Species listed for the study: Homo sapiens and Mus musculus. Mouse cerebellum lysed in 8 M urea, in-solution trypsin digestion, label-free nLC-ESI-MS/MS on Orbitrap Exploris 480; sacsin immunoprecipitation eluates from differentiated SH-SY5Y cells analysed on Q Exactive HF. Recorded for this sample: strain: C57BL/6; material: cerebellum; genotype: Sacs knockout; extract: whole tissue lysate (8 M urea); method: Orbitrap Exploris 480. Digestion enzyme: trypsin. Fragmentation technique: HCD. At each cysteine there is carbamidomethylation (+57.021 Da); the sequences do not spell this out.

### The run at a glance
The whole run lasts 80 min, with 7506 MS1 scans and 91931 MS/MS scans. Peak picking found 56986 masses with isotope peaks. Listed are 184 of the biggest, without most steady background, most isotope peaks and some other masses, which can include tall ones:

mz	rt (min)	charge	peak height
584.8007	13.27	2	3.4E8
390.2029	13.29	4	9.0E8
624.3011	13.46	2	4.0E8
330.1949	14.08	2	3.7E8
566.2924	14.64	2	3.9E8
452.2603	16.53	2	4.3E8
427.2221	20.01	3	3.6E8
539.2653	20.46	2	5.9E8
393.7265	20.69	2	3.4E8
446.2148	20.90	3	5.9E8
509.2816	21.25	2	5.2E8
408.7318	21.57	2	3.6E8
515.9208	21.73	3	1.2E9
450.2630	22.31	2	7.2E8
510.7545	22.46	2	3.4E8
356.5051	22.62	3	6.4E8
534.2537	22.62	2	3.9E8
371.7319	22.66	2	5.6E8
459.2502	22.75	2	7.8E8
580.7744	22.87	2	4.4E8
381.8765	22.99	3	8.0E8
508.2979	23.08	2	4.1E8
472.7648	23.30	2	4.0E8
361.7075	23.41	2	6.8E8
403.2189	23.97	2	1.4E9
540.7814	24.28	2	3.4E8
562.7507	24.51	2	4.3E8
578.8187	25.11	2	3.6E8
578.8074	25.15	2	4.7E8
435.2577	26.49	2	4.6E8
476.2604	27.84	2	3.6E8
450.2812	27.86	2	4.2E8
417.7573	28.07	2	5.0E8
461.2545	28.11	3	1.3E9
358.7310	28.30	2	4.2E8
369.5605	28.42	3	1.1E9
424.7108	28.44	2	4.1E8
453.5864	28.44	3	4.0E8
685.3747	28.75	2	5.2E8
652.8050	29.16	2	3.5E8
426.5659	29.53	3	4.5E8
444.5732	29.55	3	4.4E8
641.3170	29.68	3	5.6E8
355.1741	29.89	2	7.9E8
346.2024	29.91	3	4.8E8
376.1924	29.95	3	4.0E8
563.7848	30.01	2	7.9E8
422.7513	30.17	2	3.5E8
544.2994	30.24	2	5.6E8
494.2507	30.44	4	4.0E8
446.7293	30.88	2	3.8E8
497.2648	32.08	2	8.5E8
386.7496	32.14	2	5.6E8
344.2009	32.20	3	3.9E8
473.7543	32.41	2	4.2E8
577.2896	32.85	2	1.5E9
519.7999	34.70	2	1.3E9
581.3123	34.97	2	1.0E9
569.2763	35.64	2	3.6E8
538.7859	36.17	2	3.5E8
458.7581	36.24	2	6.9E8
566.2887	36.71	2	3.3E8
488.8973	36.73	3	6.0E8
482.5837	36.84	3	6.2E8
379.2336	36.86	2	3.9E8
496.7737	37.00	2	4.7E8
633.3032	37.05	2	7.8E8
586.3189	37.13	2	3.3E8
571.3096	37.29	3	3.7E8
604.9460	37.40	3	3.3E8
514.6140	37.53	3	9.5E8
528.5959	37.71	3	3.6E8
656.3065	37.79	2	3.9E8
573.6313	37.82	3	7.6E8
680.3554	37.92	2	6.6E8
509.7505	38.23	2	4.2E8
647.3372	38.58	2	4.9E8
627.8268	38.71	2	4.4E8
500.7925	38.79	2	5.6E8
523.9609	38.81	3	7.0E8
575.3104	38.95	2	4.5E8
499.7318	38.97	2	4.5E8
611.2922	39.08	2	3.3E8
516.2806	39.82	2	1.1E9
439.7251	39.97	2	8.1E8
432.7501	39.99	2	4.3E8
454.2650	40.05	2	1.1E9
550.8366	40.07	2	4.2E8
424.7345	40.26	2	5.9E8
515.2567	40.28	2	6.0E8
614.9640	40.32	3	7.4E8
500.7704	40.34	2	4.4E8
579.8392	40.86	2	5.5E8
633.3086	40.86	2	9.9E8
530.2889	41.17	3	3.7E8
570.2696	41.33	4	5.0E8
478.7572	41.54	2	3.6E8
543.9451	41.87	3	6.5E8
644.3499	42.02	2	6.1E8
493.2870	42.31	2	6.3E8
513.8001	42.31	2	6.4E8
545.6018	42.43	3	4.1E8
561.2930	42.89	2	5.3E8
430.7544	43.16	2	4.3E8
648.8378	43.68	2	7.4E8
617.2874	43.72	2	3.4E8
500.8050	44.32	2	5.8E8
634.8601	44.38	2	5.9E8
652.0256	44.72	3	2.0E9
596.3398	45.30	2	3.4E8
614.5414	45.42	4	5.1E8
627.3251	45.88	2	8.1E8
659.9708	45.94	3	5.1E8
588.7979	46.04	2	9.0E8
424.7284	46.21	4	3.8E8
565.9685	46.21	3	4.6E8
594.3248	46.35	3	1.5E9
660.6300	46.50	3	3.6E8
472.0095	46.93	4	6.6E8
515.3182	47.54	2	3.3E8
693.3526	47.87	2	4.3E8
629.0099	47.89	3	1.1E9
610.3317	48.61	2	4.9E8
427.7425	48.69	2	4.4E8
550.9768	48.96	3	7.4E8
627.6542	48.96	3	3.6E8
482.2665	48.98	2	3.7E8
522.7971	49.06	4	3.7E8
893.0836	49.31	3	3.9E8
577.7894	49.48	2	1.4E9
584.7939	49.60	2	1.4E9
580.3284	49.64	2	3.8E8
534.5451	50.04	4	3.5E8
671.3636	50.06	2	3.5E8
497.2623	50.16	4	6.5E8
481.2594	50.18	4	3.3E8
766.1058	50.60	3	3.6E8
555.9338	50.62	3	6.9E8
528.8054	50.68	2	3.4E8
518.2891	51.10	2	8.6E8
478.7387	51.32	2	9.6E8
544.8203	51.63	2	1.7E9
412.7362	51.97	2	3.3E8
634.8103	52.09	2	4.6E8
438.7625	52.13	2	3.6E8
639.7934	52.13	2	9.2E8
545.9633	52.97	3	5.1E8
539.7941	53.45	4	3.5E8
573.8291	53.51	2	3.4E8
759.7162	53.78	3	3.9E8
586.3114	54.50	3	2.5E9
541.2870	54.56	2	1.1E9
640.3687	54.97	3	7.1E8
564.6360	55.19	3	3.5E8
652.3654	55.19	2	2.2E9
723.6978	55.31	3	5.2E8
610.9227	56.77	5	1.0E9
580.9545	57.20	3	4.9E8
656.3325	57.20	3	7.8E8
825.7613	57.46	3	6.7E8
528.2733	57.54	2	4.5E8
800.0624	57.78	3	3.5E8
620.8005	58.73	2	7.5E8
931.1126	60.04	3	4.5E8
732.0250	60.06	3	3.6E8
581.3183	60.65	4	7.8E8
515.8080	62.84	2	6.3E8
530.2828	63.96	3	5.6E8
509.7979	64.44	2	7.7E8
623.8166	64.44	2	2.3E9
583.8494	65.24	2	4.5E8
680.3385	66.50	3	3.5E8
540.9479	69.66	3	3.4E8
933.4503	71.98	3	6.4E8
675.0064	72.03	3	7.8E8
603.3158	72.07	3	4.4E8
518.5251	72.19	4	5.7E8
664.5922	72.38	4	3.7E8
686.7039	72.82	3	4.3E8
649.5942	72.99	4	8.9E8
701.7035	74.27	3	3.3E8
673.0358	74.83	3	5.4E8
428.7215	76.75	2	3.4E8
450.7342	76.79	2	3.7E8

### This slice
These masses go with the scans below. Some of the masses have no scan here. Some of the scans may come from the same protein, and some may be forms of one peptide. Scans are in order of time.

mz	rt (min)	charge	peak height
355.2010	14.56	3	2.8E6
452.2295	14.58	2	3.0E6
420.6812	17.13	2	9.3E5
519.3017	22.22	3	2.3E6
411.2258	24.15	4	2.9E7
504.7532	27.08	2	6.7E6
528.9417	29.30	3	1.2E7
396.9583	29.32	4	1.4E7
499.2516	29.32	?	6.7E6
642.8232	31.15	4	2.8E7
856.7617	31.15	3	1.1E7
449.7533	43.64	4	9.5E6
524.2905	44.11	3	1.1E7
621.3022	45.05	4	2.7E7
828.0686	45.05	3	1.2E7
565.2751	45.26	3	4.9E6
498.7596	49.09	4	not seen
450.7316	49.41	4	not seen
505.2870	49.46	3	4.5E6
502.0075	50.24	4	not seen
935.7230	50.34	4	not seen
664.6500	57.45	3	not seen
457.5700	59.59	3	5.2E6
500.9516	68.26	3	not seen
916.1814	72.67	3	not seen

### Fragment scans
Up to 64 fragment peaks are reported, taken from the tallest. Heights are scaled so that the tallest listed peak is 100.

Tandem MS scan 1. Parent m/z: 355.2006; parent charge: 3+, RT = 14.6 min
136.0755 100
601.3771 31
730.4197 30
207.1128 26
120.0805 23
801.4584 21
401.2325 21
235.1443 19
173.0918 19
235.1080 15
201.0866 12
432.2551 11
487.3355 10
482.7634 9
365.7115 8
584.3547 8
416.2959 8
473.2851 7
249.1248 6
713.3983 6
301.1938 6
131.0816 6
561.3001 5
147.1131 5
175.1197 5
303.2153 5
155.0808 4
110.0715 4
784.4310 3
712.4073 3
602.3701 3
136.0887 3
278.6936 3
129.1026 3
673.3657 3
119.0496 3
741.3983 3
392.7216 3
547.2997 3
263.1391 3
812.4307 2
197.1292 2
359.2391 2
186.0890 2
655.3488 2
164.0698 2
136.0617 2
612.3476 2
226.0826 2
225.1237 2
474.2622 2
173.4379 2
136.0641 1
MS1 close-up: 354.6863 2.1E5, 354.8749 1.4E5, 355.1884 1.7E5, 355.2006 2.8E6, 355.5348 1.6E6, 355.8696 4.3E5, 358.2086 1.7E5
Ranking:
1) VYAENAIRK - near certain, 99%
Protein: Charged multivesicular body protein 1a (Chmp1a, Q921W0)
Fragment assignments: y1 = 147.1131; y2 = 303.2153; y3 = 416.2959; y4 = 487.3355; y5 = 601.3771; y5++ = 301.1938; y6 = 730.4197; y6++ = 365.7115; y7 = 801.4584; y7++ = 401.2325; y8++ = 482.7634; b2 = 263.1391; y1-H2O = 129.1026; y5-NH3 = 584.3547; y6-H2O = 712.4073; y6-NH3 = 713.3983; y7-NH3 = 784.4310; y7-NH3++ = 392.7216; a2 = 235.1443; internal-AE-CO = 173.0918; internal-NA = 186.0890; internal-AE = 201.0866; internal-YA-CO = 207.1128; internal-YA = 235.1080; Imm-Y = 136.0755

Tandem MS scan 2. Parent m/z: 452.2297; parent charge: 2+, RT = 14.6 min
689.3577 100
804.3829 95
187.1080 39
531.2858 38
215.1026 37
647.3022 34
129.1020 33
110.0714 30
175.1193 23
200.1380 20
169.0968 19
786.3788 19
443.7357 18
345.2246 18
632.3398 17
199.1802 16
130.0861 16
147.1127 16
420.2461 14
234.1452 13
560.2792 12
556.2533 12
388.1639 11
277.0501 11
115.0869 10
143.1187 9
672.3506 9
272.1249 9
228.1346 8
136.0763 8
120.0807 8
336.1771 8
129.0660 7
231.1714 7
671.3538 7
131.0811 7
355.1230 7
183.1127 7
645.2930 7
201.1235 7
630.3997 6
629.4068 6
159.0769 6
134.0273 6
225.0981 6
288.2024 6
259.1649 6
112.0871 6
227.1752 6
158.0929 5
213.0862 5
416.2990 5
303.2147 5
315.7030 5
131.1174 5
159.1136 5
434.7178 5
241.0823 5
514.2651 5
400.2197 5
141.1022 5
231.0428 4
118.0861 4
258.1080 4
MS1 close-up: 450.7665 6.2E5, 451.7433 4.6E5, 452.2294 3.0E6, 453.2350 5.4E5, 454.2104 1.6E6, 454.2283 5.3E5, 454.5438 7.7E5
Ranking: unknown

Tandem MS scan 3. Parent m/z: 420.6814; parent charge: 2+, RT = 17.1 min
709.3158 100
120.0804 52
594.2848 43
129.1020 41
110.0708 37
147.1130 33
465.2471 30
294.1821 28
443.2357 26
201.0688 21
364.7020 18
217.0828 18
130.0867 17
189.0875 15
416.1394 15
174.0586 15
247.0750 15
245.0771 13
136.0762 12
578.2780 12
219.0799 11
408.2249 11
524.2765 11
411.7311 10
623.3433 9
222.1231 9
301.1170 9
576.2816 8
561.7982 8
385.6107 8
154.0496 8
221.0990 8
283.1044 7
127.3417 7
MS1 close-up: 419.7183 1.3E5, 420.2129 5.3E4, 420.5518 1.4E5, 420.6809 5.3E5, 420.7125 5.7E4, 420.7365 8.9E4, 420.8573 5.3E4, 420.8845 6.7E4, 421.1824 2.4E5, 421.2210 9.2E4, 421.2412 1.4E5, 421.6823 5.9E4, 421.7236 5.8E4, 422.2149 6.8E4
Ranking:
1) MDEGNFK - near certain, 99%
Protein: Neural cell adhesion molecule 1 (Ncam1, P13595)
Fragment assignments: y1 = 147.1130; y2 = 294.1821; y3 = 408.2249; y4 = 465.2471; y5 = 594.2848; y6 = 709.3158; b2 = 247.0750; y1-H2O = 129.1020; y1-NH3 = 130.0867; y5-H2O = 576.2816; a2 = 219.0799; internal-DE-CO = 217.0828; internal-DE = 245.0771; internal-EGN-H2O = 283.1044; internal-EGN = 301.1170; internal-DEGN = 416.1394; Imm-F = 120.0804

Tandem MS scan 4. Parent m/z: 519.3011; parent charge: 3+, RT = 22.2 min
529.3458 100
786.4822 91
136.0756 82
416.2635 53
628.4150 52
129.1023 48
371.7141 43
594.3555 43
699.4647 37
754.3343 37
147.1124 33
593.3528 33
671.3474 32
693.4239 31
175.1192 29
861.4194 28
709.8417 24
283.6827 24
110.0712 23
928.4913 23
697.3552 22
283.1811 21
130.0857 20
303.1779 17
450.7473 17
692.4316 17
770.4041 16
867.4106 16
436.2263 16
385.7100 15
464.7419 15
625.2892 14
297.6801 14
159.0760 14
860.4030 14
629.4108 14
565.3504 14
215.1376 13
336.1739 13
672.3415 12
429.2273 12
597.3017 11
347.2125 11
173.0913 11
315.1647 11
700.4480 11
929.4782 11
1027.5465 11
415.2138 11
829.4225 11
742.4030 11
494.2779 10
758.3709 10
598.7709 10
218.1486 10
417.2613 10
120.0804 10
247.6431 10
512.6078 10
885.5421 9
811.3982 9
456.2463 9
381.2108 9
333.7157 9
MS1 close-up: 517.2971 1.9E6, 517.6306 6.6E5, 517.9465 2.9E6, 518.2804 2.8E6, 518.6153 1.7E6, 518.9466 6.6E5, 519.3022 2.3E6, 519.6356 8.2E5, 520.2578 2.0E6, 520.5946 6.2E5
Ranking:
1) RKQEEVSAVIIQR - near certain, 98%
Protein: Sodium channel protein type 1 subunit alpha (Scn1a, A2APX8)
Fragment assignments: y1 = 175.1192; y2 = 303.1779; y3 = 416.2635; y4 = 529.3458; y5 = 628.4150; y6 = 699.4647; y7 = 786.4822; y8 = 885.5421; b5 = 671.3474; b5++ = 336.1739; b6 = 770.4041; b6++ = 385.7100; b7++ = 429.2273; b8 = 928.4913; b8++ = 464.7419; b9 = 1027.5465

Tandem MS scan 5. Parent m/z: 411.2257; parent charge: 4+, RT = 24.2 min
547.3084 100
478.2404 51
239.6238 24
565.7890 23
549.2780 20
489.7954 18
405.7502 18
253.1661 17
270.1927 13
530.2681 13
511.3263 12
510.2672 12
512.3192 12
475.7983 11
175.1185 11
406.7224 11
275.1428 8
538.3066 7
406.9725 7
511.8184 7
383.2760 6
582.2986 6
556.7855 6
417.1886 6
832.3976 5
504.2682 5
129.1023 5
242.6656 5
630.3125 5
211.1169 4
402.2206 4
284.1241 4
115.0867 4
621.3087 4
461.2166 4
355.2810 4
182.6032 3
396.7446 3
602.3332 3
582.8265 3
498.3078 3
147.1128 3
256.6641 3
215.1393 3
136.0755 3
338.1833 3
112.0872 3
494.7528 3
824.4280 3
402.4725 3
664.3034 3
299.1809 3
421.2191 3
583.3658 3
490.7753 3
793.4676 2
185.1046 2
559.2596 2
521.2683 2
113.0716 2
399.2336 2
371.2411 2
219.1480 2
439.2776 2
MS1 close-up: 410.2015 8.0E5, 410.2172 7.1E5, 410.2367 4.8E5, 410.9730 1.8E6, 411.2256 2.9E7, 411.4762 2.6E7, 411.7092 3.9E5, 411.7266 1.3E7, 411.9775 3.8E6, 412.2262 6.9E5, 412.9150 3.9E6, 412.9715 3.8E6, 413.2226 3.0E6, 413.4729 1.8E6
Ranking: unassigned

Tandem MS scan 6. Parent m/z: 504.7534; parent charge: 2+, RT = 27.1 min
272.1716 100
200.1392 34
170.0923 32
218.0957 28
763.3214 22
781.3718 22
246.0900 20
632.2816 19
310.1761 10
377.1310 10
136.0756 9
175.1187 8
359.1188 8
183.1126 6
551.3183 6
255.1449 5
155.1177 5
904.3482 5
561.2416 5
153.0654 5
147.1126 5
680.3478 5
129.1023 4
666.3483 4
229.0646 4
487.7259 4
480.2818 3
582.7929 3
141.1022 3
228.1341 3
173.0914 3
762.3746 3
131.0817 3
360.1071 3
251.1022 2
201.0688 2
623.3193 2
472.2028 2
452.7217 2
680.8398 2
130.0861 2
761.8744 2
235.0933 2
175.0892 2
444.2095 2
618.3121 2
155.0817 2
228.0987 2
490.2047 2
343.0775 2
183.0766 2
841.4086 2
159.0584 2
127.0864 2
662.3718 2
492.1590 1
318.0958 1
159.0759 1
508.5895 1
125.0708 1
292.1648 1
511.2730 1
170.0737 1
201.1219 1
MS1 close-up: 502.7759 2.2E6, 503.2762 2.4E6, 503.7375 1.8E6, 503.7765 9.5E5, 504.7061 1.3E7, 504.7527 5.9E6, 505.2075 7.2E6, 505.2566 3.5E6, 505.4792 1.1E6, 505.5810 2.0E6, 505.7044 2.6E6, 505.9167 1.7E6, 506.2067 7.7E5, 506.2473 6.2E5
Ranking:
1) NIDDAGIYK - very likely, 95%
Protein: Neural cell adhesion molecule 1 (Ncam1, P13595)
Fragment assignments: y1 = 147.1126; y2 = 310.1761; y4 = 480.2818; y5 = 551.3183; y6 = 666.3483; y7 = 781.3718; b2 = 228.1341; y1-H2O = 129.1023; y1-NH3 = 130.0861; y2-H2O = 292.1648; a2 = 200.1392; internal-DDAG = 359.1188; Imm-Y = 136.0756

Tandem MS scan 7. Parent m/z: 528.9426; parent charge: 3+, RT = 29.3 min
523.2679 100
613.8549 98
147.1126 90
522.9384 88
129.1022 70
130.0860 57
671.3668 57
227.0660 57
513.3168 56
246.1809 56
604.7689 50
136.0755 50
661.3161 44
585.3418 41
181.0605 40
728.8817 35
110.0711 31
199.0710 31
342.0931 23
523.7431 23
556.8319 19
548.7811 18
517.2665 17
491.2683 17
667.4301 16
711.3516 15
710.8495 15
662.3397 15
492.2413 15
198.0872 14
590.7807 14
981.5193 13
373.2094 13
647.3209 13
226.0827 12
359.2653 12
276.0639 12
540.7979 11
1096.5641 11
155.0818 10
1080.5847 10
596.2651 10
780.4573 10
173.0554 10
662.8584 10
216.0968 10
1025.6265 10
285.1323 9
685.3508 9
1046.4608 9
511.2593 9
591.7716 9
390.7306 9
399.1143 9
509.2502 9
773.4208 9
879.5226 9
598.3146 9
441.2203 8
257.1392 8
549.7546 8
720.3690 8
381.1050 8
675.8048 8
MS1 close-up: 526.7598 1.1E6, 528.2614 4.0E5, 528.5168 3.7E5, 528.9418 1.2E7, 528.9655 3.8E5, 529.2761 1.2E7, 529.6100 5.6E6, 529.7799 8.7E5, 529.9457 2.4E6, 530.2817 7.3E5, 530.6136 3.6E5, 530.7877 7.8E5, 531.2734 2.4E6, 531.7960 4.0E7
Ranking:
1) QDDGGSPIRHYLVK - near certain, 99%
Protein: Neural cell adhesion molecule 1 (Ncam1, P13595)
Fragment assignments: y1 = 147.1126; y2 = 246.1809; y3 = 359.2653; y8 = 1025.6265; y8++ = 513.3168; y9++ = 556.8319; y10++ = 585.3418; y11++ = 613.8549; y12++ = 671.3668; y13++ = 728.8817; y1-H2O = 129.1022; y1-NH3 = 130.0860; y12-NH3++ = 662.8584; y13-NH3++ = 720.3690; b2-H2O = 226.0827; b2-NH3 = 227.0660; b3-NH3 = 342.0931; b4-NH3 = 399.1143; b10-NH3 = 1046.4608; b12-H2O++ = 661.3161; b13-H2O++ = 710.8495; a2 = 216.0968; precursor-H2O+++ = 522.9384; precursor-NH3+++ = 523.2679; internal-DG = 173.0554; Imm-H = 110.0711; Imm-Y = 136.0755; b13-H2O++ isotope = 711.3516

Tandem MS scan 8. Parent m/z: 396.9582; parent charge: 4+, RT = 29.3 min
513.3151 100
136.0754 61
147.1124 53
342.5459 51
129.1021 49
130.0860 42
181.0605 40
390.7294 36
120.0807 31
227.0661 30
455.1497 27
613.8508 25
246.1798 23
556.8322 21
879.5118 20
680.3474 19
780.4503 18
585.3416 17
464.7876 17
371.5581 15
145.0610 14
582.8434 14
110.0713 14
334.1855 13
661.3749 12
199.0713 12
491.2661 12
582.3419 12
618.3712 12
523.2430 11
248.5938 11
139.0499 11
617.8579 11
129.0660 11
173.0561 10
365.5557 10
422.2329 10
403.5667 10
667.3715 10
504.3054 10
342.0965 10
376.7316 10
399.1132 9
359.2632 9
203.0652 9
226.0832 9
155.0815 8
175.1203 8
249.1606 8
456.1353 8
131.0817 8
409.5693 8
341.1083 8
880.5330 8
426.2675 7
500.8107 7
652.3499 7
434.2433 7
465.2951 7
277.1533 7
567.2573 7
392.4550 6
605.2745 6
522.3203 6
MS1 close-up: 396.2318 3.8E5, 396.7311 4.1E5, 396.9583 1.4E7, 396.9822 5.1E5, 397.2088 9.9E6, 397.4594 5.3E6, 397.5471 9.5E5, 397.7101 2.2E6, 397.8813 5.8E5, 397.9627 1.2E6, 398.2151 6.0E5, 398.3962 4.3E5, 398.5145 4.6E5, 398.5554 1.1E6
The same neutral mass as scan 7, at another charge and at about the same time. Recurring here: scan 7's y1, y2, y3, y8++, y9++, y10++ and y11++.
Ranking:
1) QDDGGSPIRHYLVK - near certain, 99%
Protein: Neural cell adhesion molecule 1 (Ncam1, P13595)
Fragment assignments: y1 = 147.1124; y2 = 246.1798; y3 = 359.2632; y4 = 522.3203; y7++ = 464.7876; y8++ = 513.3151; y8+++ = 342.5459; y9++ = 556.8322; y9+++ = 371.5581; y10++ = 585.3416; y11++ = 613.8508; y11+++ = 409.5693; y1-H2O = 129.1021; y1-NH3 = 130.0860; b2-H2O = 226.0832; b2-NH3 = 227.0661; b3-H2O = 341.1083; b3-NH3 = 342.0965; b4-NH3 = 399.1132; b5-H2O = 455.1497; b5-NH3 = 456.1353; b10-H2O++ = 523.2430; precursor-H2O++++ = 392.4550; internal-GS = 145.0610; internal-DG = 173.0561; internal-YL-CO = 249.1606; internal-YL = 277.1533; internal-PIRH = 504.3054; internal-PIRHYL = 780.4503; Imm-H = 110.0713; Imm-Y = 136.0754

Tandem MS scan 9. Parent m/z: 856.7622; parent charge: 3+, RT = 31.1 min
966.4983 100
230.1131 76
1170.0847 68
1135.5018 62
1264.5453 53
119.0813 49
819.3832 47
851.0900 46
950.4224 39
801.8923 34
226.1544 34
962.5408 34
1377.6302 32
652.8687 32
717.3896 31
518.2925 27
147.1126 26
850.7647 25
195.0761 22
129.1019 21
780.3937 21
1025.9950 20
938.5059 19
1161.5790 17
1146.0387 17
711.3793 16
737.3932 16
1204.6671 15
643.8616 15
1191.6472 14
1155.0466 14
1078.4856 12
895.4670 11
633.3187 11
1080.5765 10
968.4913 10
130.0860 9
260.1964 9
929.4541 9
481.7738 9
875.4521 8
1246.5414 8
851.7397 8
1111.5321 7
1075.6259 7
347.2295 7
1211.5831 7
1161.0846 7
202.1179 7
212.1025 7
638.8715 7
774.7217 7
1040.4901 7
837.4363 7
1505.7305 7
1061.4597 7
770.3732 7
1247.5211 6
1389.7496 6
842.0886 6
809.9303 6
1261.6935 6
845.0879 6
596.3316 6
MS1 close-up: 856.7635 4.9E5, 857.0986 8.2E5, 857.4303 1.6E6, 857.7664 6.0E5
Ranking:
1) TQPVREPSAPKLEGQMGEDGNSIK - near certain, 99%
Protein: Neural cell adhesion molecule 1 (Ncam1, P13595)
Fragment assignments: y1 = 147.1126; y2 = 260.1964; y3 = 347.2295; y5 = 518.2925; y6 = 633.3187; y8 = 819.3832; y9 = 950.4224; y10 = 1078.4856; y11 = 1135.5018; y12 = 1264.5453; y13 = 1377.6302; y14 = 1505.7305; y15++ = 801.8923; y18++ = 929.4541; y22++ = 1170.0847; y22+++ = 780.3937; b2 = 230.1131; b6 = 711.3793; b8 = 895.4670; b9 = 966.4983; b11 = 1191.6472; b11++ = 596.3316; b12++ = 652.8687; b13++ = 717.3896; b15++ = 809.9303; b16++ = 875.4521; b19++ = 1025.9950; b21++ = 1111.5321; b22++ = 1155.0466; b23++ = 1211.5831; y1-H2O = 129.1019; y1-NH3 = 130.0860; y10-NH3 = 1061.4597; y12-H2O = 1246.5414; y12-NH3 = 1247.5211; y22-H2O++ = 1161.0846; y22-NH3++ = 1161.5790; b2-H2O = 212.1025; b12-H2O++ = 643.8616; b14-NH3++ = 737.3932; b22-H2O++ = 1146.0387; a2 = 202.1179; a9 = 938.5059; precursor-H2O+++ = 850.7647; precursor-NH3+++ = 851.0900; internal-PK = 226.1544

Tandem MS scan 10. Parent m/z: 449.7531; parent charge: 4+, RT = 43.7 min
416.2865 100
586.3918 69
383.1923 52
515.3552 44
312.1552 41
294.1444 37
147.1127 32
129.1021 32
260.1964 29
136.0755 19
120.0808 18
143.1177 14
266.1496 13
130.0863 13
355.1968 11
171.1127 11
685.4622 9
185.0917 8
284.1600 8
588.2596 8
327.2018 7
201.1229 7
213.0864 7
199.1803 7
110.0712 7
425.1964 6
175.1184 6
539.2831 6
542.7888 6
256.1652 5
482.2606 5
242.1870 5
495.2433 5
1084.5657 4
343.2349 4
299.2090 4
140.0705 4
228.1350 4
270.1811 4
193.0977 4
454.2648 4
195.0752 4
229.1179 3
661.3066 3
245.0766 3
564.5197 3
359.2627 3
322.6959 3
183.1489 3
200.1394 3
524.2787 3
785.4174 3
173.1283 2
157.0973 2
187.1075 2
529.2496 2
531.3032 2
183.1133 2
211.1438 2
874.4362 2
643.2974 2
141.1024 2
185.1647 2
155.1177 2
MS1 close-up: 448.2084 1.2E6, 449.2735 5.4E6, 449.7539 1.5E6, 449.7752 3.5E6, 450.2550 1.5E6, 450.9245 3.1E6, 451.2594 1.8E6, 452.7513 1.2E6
Ranking:
1) ILDEIKPLDDLNNRK - very likely, 90%
Protein: Sodium channel protein type 1 subunit alpha (Scn1a, A2APX8)
Fragment assignments: y1 = 147.1127; y4 = 531.3032; y4++ = 266.1496; y5++ = 322.6959; y7 = 874.4362; y9 = 1084.5657; y9++ = 542.7888; y13++ = 785.4174; y1-H2O = 129.1021; y1-NH3 = 130.0863; a2 = 199.1803

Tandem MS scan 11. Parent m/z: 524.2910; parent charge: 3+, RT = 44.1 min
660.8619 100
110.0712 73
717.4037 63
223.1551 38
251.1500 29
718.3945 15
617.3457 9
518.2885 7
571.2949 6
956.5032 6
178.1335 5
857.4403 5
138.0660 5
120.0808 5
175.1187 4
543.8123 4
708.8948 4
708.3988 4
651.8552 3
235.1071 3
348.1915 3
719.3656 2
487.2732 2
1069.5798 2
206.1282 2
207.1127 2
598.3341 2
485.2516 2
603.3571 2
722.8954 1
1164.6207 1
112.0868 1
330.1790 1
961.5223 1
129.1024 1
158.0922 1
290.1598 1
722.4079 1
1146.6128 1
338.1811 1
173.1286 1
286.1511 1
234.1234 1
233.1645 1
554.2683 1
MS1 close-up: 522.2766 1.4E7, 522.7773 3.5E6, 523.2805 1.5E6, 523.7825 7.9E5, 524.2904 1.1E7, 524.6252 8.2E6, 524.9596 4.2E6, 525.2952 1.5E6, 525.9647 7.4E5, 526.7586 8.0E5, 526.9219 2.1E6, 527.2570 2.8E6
Ranking:
1) HLSFIVRFPNQGR - near certain, 99%
Protein: Ubiquitin carboxyl-terminal hydrolase 9X (Usp9x, P70398)
Fragment assignments: y1 = 175.1187; y5 = 571.2949; y5++ = 286.1511; y8++ = 487.2732; y9++ = 543.8123; y10++ = 617.3457; y11++ = 660.8619; y12++ = 717.4037; b2 = 251.1500; b3 = 338.1811; b4 = 485.2516; b5 = 598.3341; y1-NH3 = 158.0922; y5-NH3 = 554.2683; y7-NH3 = 857.4403; y8-NH3 = 956.5032; y9-NH3 = 1069.5798; y11-H2O++ = 651.8552; y12-H2O++ = 708.3988; y12-NH3++ = 708.8948; b4-H2O++ = 234.1234; a2 = 223.1551; precursor-H2O+++ = 518.2885; internal-SF-CO = 207.1127; internal-SF = 235.1071; internal-LSF-H2O = 330.1790; internal-LSF = 348.1915; Imm-H = 110.0712; Imm-R-NH3 = 112.0868; Imm-F = 120.0808

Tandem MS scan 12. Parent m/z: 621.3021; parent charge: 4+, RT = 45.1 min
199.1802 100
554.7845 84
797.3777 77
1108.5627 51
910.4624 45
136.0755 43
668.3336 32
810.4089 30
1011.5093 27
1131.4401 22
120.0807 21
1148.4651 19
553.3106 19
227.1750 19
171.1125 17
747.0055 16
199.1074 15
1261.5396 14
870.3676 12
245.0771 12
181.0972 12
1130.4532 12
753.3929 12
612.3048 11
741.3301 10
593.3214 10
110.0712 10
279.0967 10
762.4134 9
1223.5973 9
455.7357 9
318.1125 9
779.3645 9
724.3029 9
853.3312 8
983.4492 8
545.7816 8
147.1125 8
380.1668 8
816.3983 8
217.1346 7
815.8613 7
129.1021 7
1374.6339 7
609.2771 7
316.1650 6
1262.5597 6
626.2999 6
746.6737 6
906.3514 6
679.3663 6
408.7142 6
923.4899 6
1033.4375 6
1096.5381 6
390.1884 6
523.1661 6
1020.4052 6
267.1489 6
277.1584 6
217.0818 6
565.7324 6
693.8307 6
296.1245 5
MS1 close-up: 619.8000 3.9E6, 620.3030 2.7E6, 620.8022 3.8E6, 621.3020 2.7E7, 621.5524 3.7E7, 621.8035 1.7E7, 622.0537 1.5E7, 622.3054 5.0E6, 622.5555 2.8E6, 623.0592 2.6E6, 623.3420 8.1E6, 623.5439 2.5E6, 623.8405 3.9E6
Ranking:
1) LIQNHFVDEYDPTIEDSYRK - near certain, 99%
Protein: GTPase KRas (Kras, P32883) (or a close relative)
Fragment assignments: y1 = 147.1125; y4 = 553.3106; y4++ = 277.1584; y5 = 668.3336; y6 = 797.3777; y7 = 910.4624; y7++ = 455.7357; y8 = 1011.5093; y9 = 1108.5627; y9++ = 554.7845; y10 = 1223.5973; y10++ = 612.3048; y11++ = 693.8307; y13++ = 815.8613; b2 = 227.1750; b9 = 1096.5381; b11 = 1374.6339; b19+++ = 779.3645; y1-H2O = 129.1021; y6-H2O++ = 390.1884; y9-H2O++ = 545.7816; a2 = 199.1802; internal-PT-CO = 171.1125; internal-PT-H2O = 181.0972; internal-PT = 199.1074; internal-DE-CO = 217.0818; internal-DE = 245.0771; internal-YD = 279.0967; internal-QNH = 380.1668; internal-DEYD = 523.1661; Imm-H = 110.0712; Imm-F = 120.0807; Imm-Y = 136.0755

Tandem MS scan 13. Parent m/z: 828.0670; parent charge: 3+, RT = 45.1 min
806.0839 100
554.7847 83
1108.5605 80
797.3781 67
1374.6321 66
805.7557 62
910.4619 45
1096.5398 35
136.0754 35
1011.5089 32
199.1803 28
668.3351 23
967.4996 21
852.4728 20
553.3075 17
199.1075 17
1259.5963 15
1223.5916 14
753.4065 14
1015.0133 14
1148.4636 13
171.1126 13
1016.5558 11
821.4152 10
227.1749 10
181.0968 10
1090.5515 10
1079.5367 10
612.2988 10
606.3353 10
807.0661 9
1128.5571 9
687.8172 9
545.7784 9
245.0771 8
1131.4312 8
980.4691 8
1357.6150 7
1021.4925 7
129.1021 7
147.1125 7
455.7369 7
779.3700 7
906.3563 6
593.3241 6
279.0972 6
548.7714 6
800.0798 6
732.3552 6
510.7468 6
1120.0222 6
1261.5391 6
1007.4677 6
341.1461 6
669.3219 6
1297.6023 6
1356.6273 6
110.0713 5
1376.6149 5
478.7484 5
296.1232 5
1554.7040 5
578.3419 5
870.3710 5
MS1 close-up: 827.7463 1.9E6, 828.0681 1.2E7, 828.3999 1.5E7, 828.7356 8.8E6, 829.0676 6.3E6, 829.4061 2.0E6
The same neutral mass as scan 12, at another charge and at about the same time. Shared peaks include that scan's y6, y7, y7++, y8, y9, y9++, y10 and y10++.
Ranking:
1) LIQNHFVDEYDPTIEDSYRK - near certain, 99%
Protein: GTPase KRas (Kras, P32883) (or a close relative)
Fragment assignments: y1 = 147.1125; y4 = 553.3075; y5 = 668.3351; y6 = 797.3781; y7 = 910.4619; y7++ = 455.7369; y8 = 1011.5089; y9 = 1108.5605; y9++ = 554.7847; y10 = 1223.5916; y10++ = 612.2988; y16++ = 1007.4677; b2 = 227.1749; b5 = 606.3353; b6 = 753.4065; b7 = 852.4728; b8 = 967.4996; b9 = 1096.5398; b9++ = 548.7714; b10 = 1259.5963; b11 = 1374.6321; b11++ = 687.8172; y1-H2O = 129.1021; y6-H2O = 779.3700; y9-H2O = 1090.5515; y9-H2O++ = 545.7784; b11-H2O = 1356.6273; b11-NH3 = 1357.6150; a2 = 199.1803; a5 = 578.3419; internal-PT-CO = 171.1126; internal-PT-H2O = 181.0968; internal-PT = 199.1075; internal-DE = 245.0771; internal-YD = 279.0972; Imm-H = 110.0713; Imm-Y = 136.0754

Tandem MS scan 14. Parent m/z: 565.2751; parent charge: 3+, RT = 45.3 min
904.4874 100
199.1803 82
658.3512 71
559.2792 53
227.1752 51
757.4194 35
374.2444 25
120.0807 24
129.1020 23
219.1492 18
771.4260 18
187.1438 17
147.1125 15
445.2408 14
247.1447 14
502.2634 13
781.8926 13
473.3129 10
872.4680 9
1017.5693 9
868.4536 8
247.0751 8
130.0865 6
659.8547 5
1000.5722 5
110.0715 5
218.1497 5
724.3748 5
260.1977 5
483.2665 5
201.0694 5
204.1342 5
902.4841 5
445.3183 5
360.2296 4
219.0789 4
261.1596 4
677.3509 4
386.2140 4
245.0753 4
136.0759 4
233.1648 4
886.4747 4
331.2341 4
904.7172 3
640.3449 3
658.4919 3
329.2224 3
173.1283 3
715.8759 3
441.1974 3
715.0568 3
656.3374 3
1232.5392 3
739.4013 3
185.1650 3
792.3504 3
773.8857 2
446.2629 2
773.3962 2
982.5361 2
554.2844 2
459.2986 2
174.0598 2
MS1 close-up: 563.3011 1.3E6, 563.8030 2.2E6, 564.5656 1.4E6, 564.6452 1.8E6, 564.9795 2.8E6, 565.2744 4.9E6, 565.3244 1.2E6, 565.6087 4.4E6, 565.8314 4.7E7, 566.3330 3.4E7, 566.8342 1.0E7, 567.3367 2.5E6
Ranking:
1) MDEGNFKTPDIDLAK - near certain, 99%
Protein: Neural cell adhesion molecule 1 (Ncam1, P13595)
Fragment assignments: y1 = 147.1125; y2 = 218.1497; y3 = 331.2341; y4 = 446.2629; y7 = 771.4260; y7++ = 386.2140; y8 = 872.4680; y9 = 1000.5722; y12++ = 659.8547; y13++ = 724.3748; y14++ = 781.8926; b2 = 247.0751; y1-H2O = 129.1020; y1-NH3 = 130.0865; a2 = 219.0789; precursor-H2O+++ = 559.2792; internal-PDID = 441.1974; internal-PDIDL = 554.2844; Imm-F = 120.0807
Apparently also in the isolation window: IIFVVGGPGSGK, charge 2, m/z 565.83; its peaks: y2 = 204.1342; b2 = 227.1752; b3 = 374.2444; y5 = 445.2408; b4 = 473.3129; y6 = 502.2634; y8 = 658.3512; y9 = 757.4194; y10 = 904.4874; y11 = 1017.5693

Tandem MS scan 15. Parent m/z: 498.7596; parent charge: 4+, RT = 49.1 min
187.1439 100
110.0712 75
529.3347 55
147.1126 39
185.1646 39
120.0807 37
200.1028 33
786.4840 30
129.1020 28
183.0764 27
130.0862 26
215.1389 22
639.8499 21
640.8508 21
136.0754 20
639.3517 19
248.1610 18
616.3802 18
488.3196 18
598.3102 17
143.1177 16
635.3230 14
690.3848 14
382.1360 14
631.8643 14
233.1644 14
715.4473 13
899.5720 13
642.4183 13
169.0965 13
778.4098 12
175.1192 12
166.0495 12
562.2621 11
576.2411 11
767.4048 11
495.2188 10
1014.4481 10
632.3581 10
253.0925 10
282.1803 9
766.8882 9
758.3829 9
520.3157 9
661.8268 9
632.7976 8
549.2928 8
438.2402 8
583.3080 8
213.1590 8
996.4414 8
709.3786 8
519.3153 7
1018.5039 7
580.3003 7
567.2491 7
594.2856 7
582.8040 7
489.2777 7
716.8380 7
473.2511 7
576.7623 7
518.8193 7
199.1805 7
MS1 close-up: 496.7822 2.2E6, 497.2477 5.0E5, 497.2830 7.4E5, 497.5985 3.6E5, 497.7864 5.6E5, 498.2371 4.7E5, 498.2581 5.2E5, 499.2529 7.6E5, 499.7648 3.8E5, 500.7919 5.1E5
Ranking:
1) AQFLDHEIDGSHLPALTK - near certain, 99%
Protein: SH3 and multiple ankyrin repeat domains protein 1 (Shank1, D3YZU1)
Fragment assignments: y1 = 147.1126; y2 = 248.1610; y5 = 529.3347; y6 = 642.4183; y12++ = 640.8508; y13++ = 709.3786; y13+++ = 473.2511; y14++ = 766.8882; y15+++ = 549.2928; y16+++ = 598.3102; b2 = 200.1028; y1-H2O = 129.1020; y1-NH3 = 130.0862; y14-NH3++ = 758.3829; b2-NH3 = 183.0764; internal-LPA = 282.1803; internal-DHE = 382.1360; internal-LDHE = 495.2188; Imm-H = 110.0712; Imm-F = 120.0807

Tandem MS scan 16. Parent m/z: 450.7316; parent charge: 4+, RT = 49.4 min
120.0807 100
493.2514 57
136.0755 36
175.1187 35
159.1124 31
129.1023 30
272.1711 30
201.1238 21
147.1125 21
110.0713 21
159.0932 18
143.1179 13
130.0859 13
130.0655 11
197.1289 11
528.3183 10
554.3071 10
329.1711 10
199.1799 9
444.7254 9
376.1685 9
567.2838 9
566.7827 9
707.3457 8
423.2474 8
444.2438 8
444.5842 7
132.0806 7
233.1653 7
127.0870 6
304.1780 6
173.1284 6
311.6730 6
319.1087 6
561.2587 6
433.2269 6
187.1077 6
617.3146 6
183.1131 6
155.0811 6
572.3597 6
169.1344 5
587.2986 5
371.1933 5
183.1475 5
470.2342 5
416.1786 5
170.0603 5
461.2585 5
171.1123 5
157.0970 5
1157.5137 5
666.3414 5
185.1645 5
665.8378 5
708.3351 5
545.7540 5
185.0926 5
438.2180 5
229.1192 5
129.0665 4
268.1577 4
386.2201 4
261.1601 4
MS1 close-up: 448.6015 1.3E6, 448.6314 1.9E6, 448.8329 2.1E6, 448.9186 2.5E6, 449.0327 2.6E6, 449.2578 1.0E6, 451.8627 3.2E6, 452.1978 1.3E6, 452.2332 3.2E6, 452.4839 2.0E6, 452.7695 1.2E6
Ranking:
1) SPVWPTFPFHREGSR - near certain, 99%
Protein: Cold shock domain-containing protein C2 (Csdc2, Q91YQ3)
Fragment assignments: y1 = 175.1187; y6++ = 371.1933; y7++ = 444.7254; y8++ = 493.2514; y8+++ = 329.1711; y9++ = 566.7827; y10++ = 617.3146; y11++ = 665.8378; b2 = 185.0926; b4 = 470.2342; b5 = 567.2838; y5-NH3 = 587.2986; a2 = 157.0970; internal-PV-CO = 169.1344; internal-PV = 197.1289; Imm-H = 110.0713; Imm-F = 120.0807; Imm-W = 159.0932; y11++ isotope = 666.3414

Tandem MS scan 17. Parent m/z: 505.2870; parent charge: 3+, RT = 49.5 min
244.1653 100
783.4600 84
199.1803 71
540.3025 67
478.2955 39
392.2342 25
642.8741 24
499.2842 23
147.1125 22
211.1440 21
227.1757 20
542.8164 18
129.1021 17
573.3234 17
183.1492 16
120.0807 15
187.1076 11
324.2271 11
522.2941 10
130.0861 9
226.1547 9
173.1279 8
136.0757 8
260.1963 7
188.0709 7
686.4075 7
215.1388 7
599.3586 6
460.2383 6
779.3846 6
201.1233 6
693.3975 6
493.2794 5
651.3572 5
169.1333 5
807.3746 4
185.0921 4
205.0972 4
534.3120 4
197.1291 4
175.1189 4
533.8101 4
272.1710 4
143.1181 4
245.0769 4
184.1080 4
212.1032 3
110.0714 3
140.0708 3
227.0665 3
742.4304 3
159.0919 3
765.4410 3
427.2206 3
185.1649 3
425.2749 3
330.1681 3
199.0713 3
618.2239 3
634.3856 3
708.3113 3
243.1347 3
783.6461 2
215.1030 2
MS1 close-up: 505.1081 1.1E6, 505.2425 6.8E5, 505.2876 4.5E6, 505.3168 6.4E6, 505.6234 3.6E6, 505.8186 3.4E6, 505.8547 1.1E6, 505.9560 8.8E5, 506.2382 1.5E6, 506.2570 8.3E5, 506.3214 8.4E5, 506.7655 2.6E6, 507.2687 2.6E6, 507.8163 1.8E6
Ranking:
1) QTSLEPVAFRLPR - near certain, 98%
Protein: Coronin-7 (Coro7, Q9D2V7)
Fragment assignments: y1 = 175.1189; y2 = 272.1710; y8++ = 478.2955; y9++ = 542.8164; y10++ = 599.3586; y11++ = 642.8741; y12++ = 693.3975; y6-NH3 = 742.4304; y9-H2O++ = 533.8101; b2-H2O = 212.1032; precursor-H2O+++ = 499.2842; Imm-F = 120.0807; y9-H2O++ isotope = 534.3120

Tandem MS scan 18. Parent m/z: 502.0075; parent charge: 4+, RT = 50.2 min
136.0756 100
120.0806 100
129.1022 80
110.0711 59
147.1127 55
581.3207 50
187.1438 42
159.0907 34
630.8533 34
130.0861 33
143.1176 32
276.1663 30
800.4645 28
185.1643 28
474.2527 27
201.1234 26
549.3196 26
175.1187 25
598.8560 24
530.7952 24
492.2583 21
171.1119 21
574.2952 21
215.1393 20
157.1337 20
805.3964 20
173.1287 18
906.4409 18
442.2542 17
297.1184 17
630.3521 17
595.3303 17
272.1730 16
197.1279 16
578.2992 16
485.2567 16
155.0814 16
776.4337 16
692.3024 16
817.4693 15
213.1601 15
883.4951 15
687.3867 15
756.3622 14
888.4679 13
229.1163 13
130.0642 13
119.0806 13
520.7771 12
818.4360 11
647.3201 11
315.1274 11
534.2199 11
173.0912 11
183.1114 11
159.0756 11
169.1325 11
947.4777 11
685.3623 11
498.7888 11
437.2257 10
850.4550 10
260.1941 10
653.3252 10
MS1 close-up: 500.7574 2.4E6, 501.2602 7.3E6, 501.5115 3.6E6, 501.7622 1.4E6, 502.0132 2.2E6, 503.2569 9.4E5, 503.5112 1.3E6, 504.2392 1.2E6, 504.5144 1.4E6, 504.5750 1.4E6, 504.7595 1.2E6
Ranking:
1) EANMEGIVTIM(+15.99)GLKPETR - near certain, 99%
Protein: Neural cell adhesion molecule 1 (Ncam1, P13595)
Fragment assignments: y1 = 175.1187; y2 = 276.1663; y5 = 630.3521; y7 = 800.4645; y8++ = 474.2527; y9++ = 530.7952; y10++ = 581.3207; y11++ = 630.8533; y12++ = 687.3867; b3 = 315.1274; y8-CH4SO = 883.4951; y8-CH4SO++ = 442.2542; y10-CH4SO++ = 549.3196; y11-CH4SO++ = 598.8560; b3-H2O = 297.1184; a2 = 173.0912

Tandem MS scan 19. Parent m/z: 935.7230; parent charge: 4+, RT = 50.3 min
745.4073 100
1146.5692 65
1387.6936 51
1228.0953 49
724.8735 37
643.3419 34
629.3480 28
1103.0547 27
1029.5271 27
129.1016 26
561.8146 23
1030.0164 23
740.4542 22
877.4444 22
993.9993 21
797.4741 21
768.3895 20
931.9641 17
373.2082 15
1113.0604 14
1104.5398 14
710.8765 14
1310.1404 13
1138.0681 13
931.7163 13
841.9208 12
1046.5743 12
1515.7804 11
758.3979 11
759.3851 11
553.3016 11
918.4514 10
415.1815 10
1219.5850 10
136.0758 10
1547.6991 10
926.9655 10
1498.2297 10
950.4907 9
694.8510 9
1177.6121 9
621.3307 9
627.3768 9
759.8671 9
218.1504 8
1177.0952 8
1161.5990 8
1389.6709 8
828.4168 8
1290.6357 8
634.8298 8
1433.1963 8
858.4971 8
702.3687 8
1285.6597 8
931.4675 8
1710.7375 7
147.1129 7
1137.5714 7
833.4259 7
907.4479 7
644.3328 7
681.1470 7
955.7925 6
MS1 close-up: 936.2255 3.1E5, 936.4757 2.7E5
Ranking:
1) KRGWVLGPNNYYSFASQQQKPEDSTIPSTELAK - near certain, 99%
Protein: 26S proteasome non-ATPase regulatory subunit 8 (Psmd8, Q9CX56)
Fragment assignments: y1 = 147.1129; y2 = 218.1504; y7 = 745.4073; y7++ = 373.2082; y8 = 858.4971; y10 = 1046.5743; y11 = 1161.5990; y12 = 1290.6357; y13 = 1387.6936; y14 = 1515.7804; y14++ = 758.3979; y17++ = 950.4907; y18++ = 993.9993; y19++ = 1029.5271; y20++ = 1103.0547; y21++ = 1146.5692; y22++ = 1228.0953; b5 = 627.3768; b6 = 740.4542; b7 = 797.4741; b10++ = 561.8146; b11 = 1285.6597; b11++ = 643.3419; b12++ = 724.8735; b13++ = 768.3895; b14++ = 841.9208; b15++ = 877.4444; b19++ = 1113.0604; b20++ = 1177.0952; b26++ = 1498.2297; y1-H2O = 129.1016; y21-H2O++ = 1137.5714; y21-NH3++ = 1138.0681; y22-NH3++ = 1219.5850; b10-NH3++ = 553.3016; b11-NH3++ = 634.8298; b13-H2O++ = 759.3851; b13-NH3++ = 759.8671; b19-NH3++ = 1104.5398; b25-NH3++ = 1433.1963; precursor-NH3++++ = 931.4675; internal-PSTE = 415.1815; Imm-Y = 136.0758; precursor-NH3++++ isotope = 931.7163; precursor-NH3++++ 2nd isotope = 931.9641

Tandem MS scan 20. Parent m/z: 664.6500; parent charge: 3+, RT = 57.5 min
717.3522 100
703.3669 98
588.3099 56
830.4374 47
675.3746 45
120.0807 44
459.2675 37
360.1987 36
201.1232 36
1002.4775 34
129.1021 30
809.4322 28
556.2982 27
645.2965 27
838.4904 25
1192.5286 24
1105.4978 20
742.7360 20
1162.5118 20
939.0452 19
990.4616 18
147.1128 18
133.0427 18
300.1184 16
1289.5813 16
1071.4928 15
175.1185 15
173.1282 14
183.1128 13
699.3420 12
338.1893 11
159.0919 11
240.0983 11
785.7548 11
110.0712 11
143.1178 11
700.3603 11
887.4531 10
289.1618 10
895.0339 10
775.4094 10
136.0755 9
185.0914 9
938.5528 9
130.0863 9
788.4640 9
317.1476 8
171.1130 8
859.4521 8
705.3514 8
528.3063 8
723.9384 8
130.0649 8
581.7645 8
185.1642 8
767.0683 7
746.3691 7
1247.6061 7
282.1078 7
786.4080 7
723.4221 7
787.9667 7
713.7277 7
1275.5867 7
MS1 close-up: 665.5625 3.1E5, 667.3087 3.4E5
Ranking:
1) GRVGWFPSDCLEEVANR - near certain, 99%
Protein: SH3 and multiple ankyrin repeat domains protein 1 (Shank1, D3YZU1)
Fragment assignments: y1 = 175.1185; y2 = 289.1618; y3 = 360.1987; y4 = 459.2675; y5 = 588.3099; y6 = 717.3522; y7 = 830.4374; y8 = 990.4616; y9 = 1105.4978; y10 = 1192.5286; y11 = 1289.5813; y11++ = 645.2965; b5 = 556.2982; b6 = 703.3669; b8 = 887.4531; b9 = 1002.4775; b10 = 1162.5118; b10++ = 581.7645; b11 = 1275.5867; y6-H2O = 699.3420; a5 = 528.3063; a6 = 675.3746; a8 = 859.4521; a11 = 1247.6061; internal-VA-CO = 143.1178; internal-VA = 171.1130; internal-PS = 185.0914; internal-PSD-H2O = 282.1078; internal-PSD = 300.1184; Imm-F = 120.0807; Imm-C(cam) = 133.0427; Imm-W = 159.0919

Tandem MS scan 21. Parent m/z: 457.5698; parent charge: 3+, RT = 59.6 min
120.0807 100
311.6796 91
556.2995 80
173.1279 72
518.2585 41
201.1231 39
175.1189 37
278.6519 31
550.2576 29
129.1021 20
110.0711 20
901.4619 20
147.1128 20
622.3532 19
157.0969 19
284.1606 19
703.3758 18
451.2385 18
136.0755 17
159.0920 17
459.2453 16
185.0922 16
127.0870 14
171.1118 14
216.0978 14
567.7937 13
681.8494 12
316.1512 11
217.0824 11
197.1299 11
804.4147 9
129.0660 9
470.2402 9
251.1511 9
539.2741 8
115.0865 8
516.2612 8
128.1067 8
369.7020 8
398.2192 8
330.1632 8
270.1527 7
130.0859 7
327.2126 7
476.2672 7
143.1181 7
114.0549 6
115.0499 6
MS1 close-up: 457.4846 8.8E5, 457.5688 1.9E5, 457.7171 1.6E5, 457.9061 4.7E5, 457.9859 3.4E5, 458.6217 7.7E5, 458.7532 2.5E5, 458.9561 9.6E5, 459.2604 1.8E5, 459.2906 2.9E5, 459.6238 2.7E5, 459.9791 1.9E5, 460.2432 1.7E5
Relative to scan 16, this peptide measures about 429.21 Da lighter. Shared peaks include that scan's b2, b4 and y1. Shifted by that mass, divided by the ion's charge: scan 16's y8++ to 278.6519 (y4++ here), y11++ to 451.2385 (y7++ here).
Ranking:
1) SPVWPTFPFHR - near certain, 99%
Protein: Cold shock domain-containing protein C2 (Csdc2, Q91YQ3)
Fragment assignments: y1 = 175.1189; y3 = 459.2453; y4 = 556.2995; y4++ = 278.6519; y6 = 804.4147; y7 = 901.4619; y7++ = 451.2385; b2 = 185.0922; b3 = 284.1606; b4 = 470.2402; y4-NH3 = 539.2741; a2 = 157.0969; internal-PV = 197.1299; Imm-H = 110.0711; Imm-F = 120.0807; Imm-W = 159.0920

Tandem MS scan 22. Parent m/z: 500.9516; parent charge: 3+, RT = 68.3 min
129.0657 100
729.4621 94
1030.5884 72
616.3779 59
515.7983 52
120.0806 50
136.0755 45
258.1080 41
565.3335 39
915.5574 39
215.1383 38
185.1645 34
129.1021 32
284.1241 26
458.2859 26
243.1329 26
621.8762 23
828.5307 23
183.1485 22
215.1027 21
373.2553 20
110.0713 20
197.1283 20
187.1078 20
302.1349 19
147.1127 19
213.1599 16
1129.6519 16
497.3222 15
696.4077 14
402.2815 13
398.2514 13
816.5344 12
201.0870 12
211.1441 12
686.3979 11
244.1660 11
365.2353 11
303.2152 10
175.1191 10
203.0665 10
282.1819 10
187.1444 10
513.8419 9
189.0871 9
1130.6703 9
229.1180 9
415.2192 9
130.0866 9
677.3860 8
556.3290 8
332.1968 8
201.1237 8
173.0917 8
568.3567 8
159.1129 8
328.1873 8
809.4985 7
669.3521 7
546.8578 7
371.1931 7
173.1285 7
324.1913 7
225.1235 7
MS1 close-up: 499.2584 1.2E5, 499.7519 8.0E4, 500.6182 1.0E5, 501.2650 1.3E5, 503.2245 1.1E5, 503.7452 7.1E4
Ranking:
1) EEIVDKTRLIER - near certain, 99%
Protein: Periplakin (PPL, O60437, Homo sapiens)
Fragment assignments: y1 = 175.1191; y7 = 915.5574; y7++ = 458.2859; y8 = 1030.5884; y8++ = 515.7983; y9 = 1129.6519; y9++ = 565.3335; y10++ = 621.8762; y11++ = 686.3979; y9-H2O++ = 556.3290; y11-H2O++ = 677.3860

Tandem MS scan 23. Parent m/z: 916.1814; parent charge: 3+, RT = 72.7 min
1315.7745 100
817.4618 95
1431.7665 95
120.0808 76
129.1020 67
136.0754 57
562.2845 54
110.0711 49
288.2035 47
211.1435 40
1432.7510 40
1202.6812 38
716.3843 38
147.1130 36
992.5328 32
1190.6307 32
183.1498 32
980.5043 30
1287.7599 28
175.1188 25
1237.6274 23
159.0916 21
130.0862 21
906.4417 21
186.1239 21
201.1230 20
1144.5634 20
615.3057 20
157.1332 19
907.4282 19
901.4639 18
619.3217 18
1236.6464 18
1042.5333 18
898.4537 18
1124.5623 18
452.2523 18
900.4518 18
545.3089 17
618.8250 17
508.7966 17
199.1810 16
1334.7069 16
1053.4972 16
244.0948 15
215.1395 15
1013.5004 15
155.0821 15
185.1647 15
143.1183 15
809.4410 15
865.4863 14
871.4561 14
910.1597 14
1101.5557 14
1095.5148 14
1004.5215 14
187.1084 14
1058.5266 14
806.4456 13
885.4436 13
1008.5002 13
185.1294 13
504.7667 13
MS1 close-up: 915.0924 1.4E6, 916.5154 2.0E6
Ranking:
1) VSPAPRPSSLPILPSGPLYPGLFDIR - very likely, 90%
Protein: SH3 and multiple ankyrin repeat domains protein 1 (Shank1, D3YZU1)
Fragment assignments: y1 = 175.1188; y2 = 288.2035; y7 = 817.4618; y8 = 980.5043; y12 = 1334.7069; y13 = 1431.7665; y13++ = 716.3843; b2 = 187.1084; b5 = 452.2523; b10 = 992.5328; b11++ = 545.3089; b12 = 1202.6812; b13 = 1315.7745; precursor-H2O+++ = 910.1597; internal-GP = 155.0821; internal-LP-CO = 183.1498; internal-SL = 201.1230; internal-LP = 211.1435; Imm-F = 120.0808; Imm-Y = 136.0754

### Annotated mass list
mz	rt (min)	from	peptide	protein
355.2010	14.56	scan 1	VYAENAIRK	Chmp1a
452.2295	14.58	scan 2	unknown	-
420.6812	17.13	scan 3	MDEGNFK	Ncam1
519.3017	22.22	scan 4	RKQEEVSAVIIQR	Scn1a
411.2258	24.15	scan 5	unknown	-
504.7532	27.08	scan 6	NIDDAGIYK	Ncam1
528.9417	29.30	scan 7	QDDGGSPIRHYLVK	Ncam1
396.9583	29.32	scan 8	QDDGGSPIRHYLVK	Ncam1
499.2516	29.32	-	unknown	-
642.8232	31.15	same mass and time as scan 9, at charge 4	TQPVREPSAPKLEGQMGEDGNSIK	Ncam1
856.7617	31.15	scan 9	TQPVREPSAPKLEGQMGEDGNSIK	Ncam1
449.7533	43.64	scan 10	ILDEIKPLDDLNNRK	Scn1a
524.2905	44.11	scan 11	HLSFIVRFPNQGR	Usp9x
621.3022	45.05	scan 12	LIQNHFVDEYDPTIEDSYRK	Kras (or a close relative)
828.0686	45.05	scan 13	LIQNHFVDEYDPTIEDSYRK	Kras (or a close relative)
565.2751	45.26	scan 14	MDEGNFKTPDIDLAK	Ncam1
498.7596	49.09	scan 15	AQFLDHEIDGSHLPALTK	Shank1
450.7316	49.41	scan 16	SPVWPTFPFHREGSR	Csdc2
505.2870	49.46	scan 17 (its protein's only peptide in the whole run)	QTSLEPVAFRLPR	Coro7 (rests on one peptide)
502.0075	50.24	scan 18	EANMEGIVTIM(+15.99)GLKPETR	Ncam1
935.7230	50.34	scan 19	KRGWVLGPNNYYSFASQQQKPEDSTIPSTELAK	Psmd8
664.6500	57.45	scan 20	GRVGWFPSDCLEEVANR	Shank1
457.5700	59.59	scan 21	SPVWPTFPFHR	Csdc2
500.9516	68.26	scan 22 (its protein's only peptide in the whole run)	EEIVDKTRLIER	PPL (rests on one peptide)
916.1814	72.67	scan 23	VSPAPRPSSLPILPSGPLYPGLFDIR	Shank1

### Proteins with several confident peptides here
- Scans 3, 6, 7, 8, 9, 14 and 18: 6 peptides of Neural cell adhesion molecule 1 (Ncam1, P13595). These scans cover residues 87-95, 555-572, 596-619, 625-638 and 1023-1037 of its 1115 residues.
- Scans 4 and 10: 2 peptides of Sodium channel protein type 1 subunit alpha (Scn1a, A2APX8). These scans cover residues 1044-1058 and 1912-1924 of its 2009 residues.
- Scans 15, 20 and 23: 3 peptides of SH3 and multiple ankyrin repeat domains protein 1 (Shank1, D3YZU1). These scans cover residues 598-614, 2017-2042 and 2123-2140 of its 2167 residues.
- Scans 16 and 21: 2 peptides of Cold shock domain-containing protein C2 (Csdc2, Q91YQ3). These scans cover residues 19-33 of its 154 residues.